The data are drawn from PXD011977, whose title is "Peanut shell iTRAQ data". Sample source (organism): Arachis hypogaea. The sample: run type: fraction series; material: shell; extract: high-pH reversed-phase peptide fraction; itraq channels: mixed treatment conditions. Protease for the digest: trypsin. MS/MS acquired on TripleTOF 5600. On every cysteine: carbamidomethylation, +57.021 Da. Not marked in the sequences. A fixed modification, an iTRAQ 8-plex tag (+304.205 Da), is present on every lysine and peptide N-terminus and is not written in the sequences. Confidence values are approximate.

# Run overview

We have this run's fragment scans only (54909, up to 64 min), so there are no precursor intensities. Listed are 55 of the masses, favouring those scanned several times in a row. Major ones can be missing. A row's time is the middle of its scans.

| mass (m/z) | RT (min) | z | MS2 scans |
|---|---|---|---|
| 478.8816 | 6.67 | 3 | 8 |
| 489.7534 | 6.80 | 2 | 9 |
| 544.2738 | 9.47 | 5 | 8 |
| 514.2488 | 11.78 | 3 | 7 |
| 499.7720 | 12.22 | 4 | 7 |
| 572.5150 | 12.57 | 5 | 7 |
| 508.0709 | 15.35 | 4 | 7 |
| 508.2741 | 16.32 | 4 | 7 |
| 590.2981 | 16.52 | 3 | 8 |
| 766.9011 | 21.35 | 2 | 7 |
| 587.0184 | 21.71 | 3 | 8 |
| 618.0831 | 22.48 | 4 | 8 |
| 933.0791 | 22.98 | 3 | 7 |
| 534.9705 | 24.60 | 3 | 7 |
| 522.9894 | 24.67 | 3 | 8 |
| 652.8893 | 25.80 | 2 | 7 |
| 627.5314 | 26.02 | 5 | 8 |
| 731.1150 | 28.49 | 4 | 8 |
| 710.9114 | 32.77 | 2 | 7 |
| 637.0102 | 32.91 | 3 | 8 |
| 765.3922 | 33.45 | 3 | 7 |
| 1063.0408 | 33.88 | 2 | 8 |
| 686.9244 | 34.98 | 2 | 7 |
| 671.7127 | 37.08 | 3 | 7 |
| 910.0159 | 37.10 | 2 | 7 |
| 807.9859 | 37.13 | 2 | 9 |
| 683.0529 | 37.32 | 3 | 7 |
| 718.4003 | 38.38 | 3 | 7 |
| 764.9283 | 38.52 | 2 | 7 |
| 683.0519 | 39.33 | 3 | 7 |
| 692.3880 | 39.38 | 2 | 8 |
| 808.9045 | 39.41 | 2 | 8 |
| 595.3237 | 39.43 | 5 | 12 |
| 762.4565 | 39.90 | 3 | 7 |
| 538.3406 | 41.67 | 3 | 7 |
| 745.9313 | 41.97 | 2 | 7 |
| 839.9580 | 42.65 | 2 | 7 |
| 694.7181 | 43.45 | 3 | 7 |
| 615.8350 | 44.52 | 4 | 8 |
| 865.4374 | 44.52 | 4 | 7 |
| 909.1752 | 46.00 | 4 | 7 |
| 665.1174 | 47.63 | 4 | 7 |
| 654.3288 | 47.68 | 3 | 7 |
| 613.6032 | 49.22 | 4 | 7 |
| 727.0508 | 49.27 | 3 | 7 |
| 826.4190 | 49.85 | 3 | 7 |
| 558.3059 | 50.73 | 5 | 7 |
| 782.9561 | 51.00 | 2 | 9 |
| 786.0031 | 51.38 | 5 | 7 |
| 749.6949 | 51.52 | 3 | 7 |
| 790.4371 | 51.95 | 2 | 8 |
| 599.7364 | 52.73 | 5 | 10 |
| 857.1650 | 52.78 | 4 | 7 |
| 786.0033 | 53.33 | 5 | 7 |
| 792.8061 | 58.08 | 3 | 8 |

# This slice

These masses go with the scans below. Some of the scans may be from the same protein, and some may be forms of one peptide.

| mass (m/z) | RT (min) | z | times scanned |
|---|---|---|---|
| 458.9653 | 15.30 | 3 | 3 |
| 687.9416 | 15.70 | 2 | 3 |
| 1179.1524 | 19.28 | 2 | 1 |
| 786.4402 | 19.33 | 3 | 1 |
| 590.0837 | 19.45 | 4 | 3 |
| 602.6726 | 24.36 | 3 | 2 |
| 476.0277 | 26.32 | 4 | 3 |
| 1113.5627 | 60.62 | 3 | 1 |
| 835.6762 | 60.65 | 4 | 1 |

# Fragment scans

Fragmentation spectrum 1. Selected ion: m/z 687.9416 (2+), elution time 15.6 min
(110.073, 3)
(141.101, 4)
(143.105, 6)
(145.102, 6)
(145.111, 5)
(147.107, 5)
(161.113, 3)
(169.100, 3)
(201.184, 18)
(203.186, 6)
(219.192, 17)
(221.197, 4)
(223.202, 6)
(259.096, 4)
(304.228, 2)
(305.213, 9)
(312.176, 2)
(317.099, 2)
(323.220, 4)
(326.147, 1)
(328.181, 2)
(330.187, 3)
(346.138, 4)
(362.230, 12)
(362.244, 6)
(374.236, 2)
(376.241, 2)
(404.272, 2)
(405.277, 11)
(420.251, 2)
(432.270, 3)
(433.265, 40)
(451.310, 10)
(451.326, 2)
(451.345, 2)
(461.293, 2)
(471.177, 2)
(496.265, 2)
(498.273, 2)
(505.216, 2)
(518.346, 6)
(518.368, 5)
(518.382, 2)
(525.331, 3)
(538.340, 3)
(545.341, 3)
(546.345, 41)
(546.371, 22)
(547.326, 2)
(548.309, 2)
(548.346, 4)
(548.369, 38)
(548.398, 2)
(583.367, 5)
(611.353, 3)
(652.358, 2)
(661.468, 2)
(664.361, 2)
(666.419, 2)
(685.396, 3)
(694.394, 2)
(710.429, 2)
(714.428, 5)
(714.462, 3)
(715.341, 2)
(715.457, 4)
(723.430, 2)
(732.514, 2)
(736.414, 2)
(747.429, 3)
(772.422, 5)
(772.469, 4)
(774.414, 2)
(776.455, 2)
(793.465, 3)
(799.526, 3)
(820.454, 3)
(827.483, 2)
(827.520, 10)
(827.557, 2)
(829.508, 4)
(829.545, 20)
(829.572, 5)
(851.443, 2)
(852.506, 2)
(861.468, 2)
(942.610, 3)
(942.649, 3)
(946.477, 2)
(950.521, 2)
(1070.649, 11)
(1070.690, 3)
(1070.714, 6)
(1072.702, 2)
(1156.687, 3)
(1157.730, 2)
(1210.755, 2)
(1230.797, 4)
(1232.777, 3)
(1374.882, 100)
Ion assignments: 305.213 (tag ion); 362.230 (b1); 405.277 (a2); 433.265 (b2); 451.326 (y1); 518.368 (a3); 546.345 (b3); 548.369 (y2); 661.468 (y3); 714.428 (b5); 715.457 (y4-NH3); 799.526 (a6); 827.520 (b6); 829.545 (y5); 942.610 (y6); 1374.882 (parent)
Peptide matches:
#1 GAIPALPK (prob. 95%)

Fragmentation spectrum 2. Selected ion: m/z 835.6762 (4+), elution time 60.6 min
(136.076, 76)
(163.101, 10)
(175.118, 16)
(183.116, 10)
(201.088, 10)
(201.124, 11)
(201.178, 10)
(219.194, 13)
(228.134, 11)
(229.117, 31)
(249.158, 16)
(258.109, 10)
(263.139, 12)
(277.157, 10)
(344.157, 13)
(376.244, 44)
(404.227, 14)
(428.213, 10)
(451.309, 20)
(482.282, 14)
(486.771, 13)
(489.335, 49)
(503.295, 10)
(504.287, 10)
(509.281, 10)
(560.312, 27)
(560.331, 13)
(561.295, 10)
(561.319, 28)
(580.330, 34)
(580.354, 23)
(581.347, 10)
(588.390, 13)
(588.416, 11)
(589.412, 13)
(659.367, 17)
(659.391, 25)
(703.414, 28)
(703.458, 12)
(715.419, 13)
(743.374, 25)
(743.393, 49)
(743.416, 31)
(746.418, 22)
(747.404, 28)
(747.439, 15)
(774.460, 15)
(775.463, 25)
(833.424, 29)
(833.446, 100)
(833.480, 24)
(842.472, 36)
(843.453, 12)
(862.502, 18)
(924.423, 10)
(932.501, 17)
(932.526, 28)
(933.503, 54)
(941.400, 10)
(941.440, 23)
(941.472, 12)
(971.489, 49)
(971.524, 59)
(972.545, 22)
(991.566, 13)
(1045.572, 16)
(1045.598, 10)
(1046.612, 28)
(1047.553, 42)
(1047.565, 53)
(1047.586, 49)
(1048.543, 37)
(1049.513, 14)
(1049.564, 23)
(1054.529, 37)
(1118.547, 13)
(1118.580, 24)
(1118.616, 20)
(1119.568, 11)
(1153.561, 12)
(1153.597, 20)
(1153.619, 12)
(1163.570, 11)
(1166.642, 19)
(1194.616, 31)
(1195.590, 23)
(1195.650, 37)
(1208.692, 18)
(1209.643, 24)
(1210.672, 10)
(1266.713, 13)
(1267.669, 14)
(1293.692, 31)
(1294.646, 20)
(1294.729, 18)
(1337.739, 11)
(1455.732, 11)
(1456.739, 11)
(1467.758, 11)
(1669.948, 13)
Ion assignments: 136.076 (Y immonium); 175.118 (y1); 482.282 (y4); 580.330 (b3); 743.393 (b4); 842.472 (b5); 924.423 (y8-NH3); 941.440 (y8); 971.524 (b6); 1054.529 (y9); 1118.580 (b7); 1153.597 (y10); 1337.739 (y12)
Peptide matches:
#1 GFAYVEFVEVEAVQEALVLNESELHGR via the M+1 peak (prob. 85%)

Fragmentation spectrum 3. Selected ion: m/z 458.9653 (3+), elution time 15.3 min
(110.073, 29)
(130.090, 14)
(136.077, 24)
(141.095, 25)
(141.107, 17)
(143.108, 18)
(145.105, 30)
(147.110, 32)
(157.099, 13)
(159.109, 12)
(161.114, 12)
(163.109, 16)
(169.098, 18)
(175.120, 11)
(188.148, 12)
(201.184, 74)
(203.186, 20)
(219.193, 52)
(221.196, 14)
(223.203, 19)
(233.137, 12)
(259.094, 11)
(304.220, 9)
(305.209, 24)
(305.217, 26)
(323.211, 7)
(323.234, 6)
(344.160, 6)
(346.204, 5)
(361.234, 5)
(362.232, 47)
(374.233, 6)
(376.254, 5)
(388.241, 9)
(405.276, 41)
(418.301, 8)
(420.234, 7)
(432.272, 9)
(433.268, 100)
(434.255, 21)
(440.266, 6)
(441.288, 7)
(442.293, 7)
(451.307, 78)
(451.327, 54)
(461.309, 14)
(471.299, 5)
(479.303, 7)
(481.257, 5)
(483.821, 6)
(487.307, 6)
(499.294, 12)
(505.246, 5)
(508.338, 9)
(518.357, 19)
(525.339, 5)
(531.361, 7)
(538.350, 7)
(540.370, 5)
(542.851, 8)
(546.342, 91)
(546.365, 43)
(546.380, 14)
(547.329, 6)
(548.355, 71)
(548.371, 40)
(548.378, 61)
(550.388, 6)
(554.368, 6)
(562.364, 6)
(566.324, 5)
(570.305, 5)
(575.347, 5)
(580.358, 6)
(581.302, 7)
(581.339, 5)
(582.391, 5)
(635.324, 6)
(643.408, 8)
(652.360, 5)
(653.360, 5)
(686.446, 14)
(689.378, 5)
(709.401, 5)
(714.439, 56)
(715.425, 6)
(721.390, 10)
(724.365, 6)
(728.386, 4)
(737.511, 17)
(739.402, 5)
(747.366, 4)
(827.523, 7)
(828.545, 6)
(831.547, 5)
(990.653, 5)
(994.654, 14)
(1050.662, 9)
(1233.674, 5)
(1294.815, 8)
The same neutral mass as scan 1, at another charge and at about the same time. The peaks in common include that scan's b1, b2, b5, b6, y1 and y2.
Ion assignments: 305.209 (tag ion); 362.232 (b1); 405.276 (a2); 433.268 (b2); 451.327 (y1); 518.357 (a3); 546.365 (b3); 548.371 (y2); 643.408 (b4); 686.446 (a5); 714.439 (b5); 827.523 (b6)
Peptide matches:
#1 GAIPALPK (prob. 98%)

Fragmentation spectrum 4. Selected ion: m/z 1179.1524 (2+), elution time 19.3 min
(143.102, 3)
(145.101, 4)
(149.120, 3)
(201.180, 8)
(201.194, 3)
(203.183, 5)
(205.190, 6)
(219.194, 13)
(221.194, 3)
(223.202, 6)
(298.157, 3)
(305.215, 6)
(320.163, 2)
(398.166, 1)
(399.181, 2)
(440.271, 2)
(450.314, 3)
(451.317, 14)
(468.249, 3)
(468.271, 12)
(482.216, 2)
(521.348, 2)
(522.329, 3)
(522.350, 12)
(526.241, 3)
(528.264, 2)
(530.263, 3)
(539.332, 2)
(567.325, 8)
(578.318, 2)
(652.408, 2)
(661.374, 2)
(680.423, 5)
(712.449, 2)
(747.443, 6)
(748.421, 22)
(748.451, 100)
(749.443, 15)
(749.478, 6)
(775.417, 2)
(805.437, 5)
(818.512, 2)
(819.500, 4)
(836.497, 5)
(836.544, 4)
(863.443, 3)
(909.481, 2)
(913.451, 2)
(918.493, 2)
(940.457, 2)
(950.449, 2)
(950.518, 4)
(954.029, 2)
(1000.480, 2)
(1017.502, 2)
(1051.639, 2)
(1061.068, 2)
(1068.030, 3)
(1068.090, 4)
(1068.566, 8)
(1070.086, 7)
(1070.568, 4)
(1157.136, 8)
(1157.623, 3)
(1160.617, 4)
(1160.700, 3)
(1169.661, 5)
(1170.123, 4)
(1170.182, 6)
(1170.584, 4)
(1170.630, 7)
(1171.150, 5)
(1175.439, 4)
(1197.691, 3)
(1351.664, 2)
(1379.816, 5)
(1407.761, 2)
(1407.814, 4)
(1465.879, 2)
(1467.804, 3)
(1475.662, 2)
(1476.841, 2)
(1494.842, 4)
Ion assignments: 451.317 (y1); 468.271 (b1); 522.350 (y2); 680.423 (b3); 748.451 (y4); 805.437 (b11++); 818.512 (b4-H2O); 819.500 (b4-NH3); 836.544 (b4); 909.481 (b13-H2O++); 918.493 (b13++); 950.518 (y6); 954.029 (b14++); 1170.182 (parent-H2O++); 1197.691 (b7); 1407.814 (b9); 1476.841 (b10-H2O); 1494.842 (b10)
Peptide matches:
#1 YVIRPYTPISDPEAK (prob. 99%)

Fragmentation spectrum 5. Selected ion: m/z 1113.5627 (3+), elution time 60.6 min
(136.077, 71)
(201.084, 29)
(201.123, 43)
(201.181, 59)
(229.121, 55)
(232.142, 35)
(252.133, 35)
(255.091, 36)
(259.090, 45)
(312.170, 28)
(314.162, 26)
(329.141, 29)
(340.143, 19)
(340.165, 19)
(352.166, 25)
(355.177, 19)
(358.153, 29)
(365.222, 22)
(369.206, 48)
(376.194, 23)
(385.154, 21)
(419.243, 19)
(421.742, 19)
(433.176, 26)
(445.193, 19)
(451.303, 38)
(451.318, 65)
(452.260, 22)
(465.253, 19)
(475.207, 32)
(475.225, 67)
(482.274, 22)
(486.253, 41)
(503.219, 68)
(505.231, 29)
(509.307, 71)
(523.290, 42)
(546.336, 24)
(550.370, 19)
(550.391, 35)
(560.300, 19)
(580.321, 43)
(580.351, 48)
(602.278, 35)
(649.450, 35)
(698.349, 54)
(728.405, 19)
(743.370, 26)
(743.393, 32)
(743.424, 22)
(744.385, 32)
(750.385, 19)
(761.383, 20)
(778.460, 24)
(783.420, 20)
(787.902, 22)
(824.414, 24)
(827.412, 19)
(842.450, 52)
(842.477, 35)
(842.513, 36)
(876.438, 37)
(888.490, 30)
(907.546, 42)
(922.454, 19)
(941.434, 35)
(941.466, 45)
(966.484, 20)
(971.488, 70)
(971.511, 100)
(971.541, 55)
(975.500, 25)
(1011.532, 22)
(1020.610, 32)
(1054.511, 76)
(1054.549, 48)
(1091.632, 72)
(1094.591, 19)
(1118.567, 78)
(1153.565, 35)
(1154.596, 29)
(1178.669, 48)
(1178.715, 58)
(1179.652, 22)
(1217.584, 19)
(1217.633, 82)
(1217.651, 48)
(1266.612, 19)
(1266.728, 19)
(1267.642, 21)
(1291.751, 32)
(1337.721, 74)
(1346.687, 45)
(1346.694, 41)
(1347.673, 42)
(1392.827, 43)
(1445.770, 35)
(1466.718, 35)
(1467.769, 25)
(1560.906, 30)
Ion assignments: 136.077 (Y immonium); 232.142 (y2); 352.166 (y3-NH3); 369.206 (y3); 465.253 (y4-NH3); 505.231 (internal-EFVE); 509.307 (b2); 698.349 (y6); 743.393 (b4); 827.412 (y7); 842.477 (b5); 941.434 (y8); 971.511 (b6); 1054.511 (y9); 1118.567 (b7); 1217.651 (b8); 1337.721 (y12); 1346.694 (b9); 1445.770 (b10)
Peptide matches:
#1 GFAYVEFVEVEAVQEALVLNESELHGR (prob. 99%)

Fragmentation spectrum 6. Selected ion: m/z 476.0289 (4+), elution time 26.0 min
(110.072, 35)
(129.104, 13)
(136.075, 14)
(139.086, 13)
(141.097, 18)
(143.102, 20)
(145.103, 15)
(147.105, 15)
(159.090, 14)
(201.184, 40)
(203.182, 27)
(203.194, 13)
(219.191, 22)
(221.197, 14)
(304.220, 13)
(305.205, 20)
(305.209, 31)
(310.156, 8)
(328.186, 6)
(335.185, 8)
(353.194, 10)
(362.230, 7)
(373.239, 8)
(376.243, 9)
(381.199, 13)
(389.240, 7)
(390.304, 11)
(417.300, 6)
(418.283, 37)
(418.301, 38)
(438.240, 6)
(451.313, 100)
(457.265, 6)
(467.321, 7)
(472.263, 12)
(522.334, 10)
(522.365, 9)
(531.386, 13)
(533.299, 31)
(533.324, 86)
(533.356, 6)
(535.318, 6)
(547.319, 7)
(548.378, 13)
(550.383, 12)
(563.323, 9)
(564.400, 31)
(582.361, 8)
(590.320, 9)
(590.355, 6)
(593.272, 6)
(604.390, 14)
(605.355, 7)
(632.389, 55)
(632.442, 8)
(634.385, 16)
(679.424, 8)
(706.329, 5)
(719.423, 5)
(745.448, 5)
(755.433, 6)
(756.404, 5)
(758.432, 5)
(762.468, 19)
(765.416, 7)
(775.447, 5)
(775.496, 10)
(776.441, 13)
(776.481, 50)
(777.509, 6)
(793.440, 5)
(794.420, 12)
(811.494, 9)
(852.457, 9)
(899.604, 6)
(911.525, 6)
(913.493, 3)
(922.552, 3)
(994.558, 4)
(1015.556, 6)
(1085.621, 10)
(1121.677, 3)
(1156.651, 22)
Ion assignments: 110.072 (H immonium); 305.209 (tag ion); 328.186 (internal-DVL); 390.304 (a1); 418.301 (b1); 451.313 (y1); 533.324 (b2); 563.323 (b8++); 564.400 (y2); 604.390 (a3); 632.389 (b3); 679.424 (y3); 776.481 (y4); 1085.621 (y7); 1156.651 (y8)
Peptide matches:
#1 LDVLAATHPN[+0.9840]LK (prob. 99%)

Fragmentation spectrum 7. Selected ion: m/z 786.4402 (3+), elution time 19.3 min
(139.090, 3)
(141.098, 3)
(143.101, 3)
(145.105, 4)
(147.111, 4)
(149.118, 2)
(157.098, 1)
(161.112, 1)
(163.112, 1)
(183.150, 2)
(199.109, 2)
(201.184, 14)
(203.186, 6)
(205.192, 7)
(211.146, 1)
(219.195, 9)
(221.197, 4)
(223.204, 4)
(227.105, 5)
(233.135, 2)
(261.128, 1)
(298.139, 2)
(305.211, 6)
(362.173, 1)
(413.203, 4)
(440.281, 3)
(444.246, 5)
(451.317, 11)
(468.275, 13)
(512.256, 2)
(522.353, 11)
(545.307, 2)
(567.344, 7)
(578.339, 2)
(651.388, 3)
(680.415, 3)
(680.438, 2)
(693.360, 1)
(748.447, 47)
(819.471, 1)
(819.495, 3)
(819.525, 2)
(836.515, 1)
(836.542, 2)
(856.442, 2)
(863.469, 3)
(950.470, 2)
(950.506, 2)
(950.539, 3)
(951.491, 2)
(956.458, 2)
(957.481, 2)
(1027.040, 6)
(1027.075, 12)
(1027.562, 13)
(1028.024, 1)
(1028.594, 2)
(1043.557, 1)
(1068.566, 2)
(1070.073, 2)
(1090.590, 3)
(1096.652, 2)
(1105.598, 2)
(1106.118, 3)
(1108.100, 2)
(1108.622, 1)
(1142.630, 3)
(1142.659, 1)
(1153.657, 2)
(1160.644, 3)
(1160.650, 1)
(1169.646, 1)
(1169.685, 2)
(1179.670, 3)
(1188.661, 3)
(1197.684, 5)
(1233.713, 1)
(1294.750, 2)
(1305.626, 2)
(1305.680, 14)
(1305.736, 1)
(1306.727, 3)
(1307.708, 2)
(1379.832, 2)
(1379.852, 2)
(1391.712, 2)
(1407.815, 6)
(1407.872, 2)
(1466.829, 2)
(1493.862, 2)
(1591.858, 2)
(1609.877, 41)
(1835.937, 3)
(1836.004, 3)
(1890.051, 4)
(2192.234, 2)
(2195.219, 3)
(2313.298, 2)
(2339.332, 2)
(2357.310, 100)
The same neutral mass as scan 4, in a different charge state and at about the same time. Recurring here: that scan's b3, b4, b7, b9, y1, y2, y4 and y6.
Ion assignments: 298.139 (internal-PEA); 305.211 (tag ion); 362.173 (internal-PYT); 413.203 (internal-PISD); 440.281 (a1); 451.317 (y1); 468.275 (b1); 522.353 (y2); 567.344 (b2); 651.388 (y3); 680.438 (b3); 748.447 (y4); 819.495 (b4-NH3); 836.542 (b4); 863.469 (y5); 950.506 (y6); 1096.652 (b6); 1142.630 (y8-H2O); 1160.644 (y8); 1179.670 (b7-H2O); 1197.684 (b7); 1294.750 (b8); 1379.832 (a9); 1407.815 (b9); 1591.858 (b11-H2O); 1609.877 (b11); 1836.004 (b13); 1890.051 (y14); 2357.310 (parent)
Peptide matches:
#1 YVIRPYTPISDPEAK (prob. 99%)

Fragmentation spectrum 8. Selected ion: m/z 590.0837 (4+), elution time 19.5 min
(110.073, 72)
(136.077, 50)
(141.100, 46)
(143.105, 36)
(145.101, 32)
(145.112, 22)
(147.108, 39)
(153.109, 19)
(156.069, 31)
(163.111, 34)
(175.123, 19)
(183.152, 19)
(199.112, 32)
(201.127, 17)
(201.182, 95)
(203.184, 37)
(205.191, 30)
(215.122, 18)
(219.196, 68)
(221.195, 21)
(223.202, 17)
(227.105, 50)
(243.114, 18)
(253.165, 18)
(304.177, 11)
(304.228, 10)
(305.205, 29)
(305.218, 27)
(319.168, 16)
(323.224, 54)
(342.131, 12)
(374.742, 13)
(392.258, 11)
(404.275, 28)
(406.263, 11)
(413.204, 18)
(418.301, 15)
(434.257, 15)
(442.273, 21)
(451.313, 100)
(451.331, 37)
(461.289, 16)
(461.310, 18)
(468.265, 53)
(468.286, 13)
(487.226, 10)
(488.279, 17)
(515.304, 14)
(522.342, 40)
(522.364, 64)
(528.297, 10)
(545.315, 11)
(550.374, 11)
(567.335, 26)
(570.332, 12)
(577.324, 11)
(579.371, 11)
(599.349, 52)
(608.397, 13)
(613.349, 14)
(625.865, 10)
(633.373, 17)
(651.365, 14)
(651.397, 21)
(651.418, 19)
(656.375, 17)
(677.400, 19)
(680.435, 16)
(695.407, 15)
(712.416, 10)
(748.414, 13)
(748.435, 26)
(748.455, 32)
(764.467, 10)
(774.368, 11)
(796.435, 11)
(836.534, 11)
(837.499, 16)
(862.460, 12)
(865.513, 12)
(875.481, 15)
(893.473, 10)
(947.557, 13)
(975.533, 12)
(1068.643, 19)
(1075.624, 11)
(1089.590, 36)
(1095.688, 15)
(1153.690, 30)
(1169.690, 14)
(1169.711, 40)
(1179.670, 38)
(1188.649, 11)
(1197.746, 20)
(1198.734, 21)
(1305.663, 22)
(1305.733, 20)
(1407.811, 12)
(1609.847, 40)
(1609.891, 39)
Same neutral mass as scan 7, at another charge and at about the same time. The peaks in common include that scan's b3, b4, b9, b11, y1, y2, y3 and y4.
Ion assignments: 136.077 (Y immonium); 253.165 (y2-NH3++); 342.131 (internal-DPE); 413.204 (internal-PISD); 451.313 (y1); 522.364 (y2); 567.335 (b2); 599.349 (b7++); 651.397 (y3); 680.435 (b3); 695.407 (b9-H2O++); 748.455 (y4); 796.435 (b11-H2O++); 836.534 (b4); 1179.670 (b7-H2O); 1407.811 (b9); 1609.891 (b11)
Peptide matches:
#1 YVIRPYTPISDPEAK (prob. 99%)

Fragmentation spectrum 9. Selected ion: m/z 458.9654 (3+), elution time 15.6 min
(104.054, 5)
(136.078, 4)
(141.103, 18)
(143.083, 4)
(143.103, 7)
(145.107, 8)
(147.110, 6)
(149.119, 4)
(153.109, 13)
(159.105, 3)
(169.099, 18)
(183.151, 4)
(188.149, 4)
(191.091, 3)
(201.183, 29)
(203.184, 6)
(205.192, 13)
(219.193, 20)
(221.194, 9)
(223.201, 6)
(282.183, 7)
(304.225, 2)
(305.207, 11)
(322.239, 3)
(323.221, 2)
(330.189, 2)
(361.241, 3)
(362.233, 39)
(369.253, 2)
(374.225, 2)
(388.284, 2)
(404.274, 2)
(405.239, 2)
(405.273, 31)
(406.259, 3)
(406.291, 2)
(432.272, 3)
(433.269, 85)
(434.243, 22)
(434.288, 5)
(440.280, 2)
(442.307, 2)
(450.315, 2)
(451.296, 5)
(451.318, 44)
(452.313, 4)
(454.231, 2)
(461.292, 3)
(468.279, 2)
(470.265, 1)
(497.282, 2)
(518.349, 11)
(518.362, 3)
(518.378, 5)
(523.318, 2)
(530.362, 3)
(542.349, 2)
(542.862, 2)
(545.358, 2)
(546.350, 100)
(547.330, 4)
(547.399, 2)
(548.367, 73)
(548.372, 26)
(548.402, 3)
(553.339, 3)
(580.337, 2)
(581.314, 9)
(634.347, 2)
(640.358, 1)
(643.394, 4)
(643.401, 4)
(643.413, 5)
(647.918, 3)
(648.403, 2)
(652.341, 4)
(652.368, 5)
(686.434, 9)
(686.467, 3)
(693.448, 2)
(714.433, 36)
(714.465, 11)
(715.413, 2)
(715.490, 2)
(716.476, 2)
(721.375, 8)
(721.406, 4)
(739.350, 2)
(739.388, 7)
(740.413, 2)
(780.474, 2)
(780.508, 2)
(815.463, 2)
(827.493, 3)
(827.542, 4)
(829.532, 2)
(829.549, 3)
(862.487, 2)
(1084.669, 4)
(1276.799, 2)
The same precursor as scan 3 and at about the same time. The peaks in common include scan 3's b1, b2, b4, b5, b6, y1 and y2.
Ion assignments: 282.183 (internal-AIP); 362.233 (b1); 405.273 (a2); 433.269 (b2); 434.288 (y1-NH3); 451.318 (y1); 518.362 (a3); 530.362 (y2-H2O); 546.350 (b3); 548.372 (y2); 643.413 (b4); 714.433 (b5); 827.542 (b6); 829.549 (y5)
Peptide matches:
#1 GAIPALPK (prob. 99%)

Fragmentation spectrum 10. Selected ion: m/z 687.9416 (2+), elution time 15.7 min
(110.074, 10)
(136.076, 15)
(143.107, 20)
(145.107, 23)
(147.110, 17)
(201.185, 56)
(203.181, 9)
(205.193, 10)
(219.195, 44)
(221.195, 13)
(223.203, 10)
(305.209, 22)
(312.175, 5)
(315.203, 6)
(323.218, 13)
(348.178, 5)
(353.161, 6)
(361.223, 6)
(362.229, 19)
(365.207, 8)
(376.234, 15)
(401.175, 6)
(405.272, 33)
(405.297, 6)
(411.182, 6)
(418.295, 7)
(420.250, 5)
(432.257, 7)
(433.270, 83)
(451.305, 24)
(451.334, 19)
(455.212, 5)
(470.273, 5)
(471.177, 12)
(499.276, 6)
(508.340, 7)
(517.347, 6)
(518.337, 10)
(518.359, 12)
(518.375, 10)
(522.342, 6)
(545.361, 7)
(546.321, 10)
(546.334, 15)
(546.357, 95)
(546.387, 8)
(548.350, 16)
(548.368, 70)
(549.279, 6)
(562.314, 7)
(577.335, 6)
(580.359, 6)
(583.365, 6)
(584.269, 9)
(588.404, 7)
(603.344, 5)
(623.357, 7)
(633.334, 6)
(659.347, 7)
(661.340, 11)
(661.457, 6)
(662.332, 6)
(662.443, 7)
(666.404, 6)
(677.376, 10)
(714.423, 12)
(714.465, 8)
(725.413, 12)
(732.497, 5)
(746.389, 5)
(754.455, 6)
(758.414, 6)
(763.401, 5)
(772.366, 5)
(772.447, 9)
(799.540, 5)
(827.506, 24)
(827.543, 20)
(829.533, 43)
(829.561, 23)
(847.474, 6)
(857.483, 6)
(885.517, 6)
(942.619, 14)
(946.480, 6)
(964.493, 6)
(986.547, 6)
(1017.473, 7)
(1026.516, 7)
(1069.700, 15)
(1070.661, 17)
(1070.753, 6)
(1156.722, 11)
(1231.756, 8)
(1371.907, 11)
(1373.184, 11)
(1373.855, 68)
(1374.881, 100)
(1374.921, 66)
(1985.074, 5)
The same precursor as scan 1 and at about the same time. Shared peaks include scan 1's b1, b2, b3, y2, y3, y5 and y6.
Ion assignments: 362.229 (b1); 405.272 (a2); 433.270 (b2); 518.359 (a3); 546.357 (b3); 548.368 (y2); 661.457 (y3); 732.497 (y4); 827.543 (b6); 829.533 (y5); 942.619 (y6); 1374.881 (parent)
Peptide matches:
#1 GAIPALPK (prob. 99%)

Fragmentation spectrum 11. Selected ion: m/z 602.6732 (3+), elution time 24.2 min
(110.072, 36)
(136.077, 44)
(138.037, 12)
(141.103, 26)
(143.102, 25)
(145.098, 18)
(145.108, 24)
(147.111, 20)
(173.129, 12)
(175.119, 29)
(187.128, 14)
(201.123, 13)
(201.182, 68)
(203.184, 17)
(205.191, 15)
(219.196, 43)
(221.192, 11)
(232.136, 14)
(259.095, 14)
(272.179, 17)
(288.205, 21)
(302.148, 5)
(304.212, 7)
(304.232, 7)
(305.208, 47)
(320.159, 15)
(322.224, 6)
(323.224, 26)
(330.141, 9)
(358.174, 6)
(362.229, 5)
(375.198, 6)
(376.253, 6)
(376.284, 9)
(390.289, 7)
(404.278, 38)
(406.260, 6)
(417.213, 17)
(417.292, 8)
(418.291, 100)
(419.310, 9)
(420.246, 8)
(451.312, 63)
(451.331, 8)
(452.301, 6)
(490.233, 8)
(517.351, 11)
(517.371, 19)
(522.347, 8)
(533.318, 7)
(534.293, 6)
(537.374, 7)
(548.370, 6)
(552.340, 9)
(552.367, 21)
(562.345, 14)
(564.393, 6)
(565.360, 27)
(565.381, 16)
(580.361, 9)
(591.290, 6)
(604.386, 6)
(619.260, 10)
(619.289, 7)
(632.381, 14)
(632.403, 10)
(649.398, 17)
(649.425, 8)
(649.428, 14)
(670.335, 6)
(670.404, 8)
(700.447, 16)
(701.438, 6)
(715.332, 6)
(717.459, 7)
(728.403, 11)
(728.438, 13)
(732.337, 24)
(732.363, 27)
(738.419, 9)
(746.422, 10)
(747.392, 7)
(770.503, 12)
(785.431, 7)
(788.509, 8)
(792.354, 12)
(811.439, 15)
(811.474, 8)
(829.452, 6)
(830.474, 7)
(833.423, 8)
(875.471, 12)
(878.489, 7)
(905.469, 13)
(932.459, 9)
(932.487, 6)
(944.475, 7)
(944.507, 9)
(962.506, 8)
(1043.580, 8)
Ion assignments: 136.077 (Y immonium); 418.291 (b1); 451.312 (y1); 537.374 (a2); 552.367 (y2); 565.360 (b2); 632.381 (y3-NH3); 649.425 (y3); 700.447 (a3); 728.438 (b3); 746.422 (y4-NH3); 811.474 (b4-H2O); 878.489 (y5); 1043.580 (b6)
Peptide matches:
#1 IFYTVDNPTK (prob. 99%)

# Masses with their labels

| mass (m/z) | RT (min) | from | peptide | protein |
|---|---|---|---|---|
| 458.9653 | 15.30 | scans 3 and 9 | GAIPALPK | fructokinase (A0A444Y8R8) |
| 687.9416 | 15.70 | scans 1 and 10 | GAIPALPK | fructokinase (A0A444Y8R8) |
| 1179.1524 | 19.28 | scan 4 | YVIRPYTPISDPEAK | NADH-cytochrome b5 reductase (A0A444WXE2) |
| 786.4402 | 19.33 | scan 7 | YVIRPYTPISDPEAK | NADH-cytochrome b5 reductase (A0A444WXE2) |
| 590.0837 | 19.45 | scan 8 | YVIRPYTPISDPEAK | NADH-cytochrome b5 reductase (A0A444WXE2) |
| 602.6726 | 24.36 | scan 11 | IFYTVDNPTK | NADH-cytochrome b5 reductase (A0A444WXE2) |
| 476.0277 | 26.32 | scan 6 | LDVLAATHPN[+0.9840]LK | NADH-cytochrome b5 reductase (A0A444WXE2) |
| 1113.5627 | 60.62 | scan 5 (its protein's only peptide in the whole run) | GFAYVEFVEVEAVQEALVLNESELHGR | RRM domain-containing protein (A0A444ZTK8) (rests on one peptide) |
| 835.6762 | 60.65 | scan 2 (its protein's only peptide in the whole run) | GFAYVEFVEVEAVQEALVLNESELHGR via the M+1 peak | RRM domain-containing protein (A0A444ZTK8) (rests on one peptide) |

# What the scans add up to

- Scans 4, 6, 7, 8 and 11: 3 peptides of NADH-cytochrome b5 reductase (Ahy_B10g100658, A0A444WXE2). These scans cover residues 137-151 and 245-266 of its 335 residues.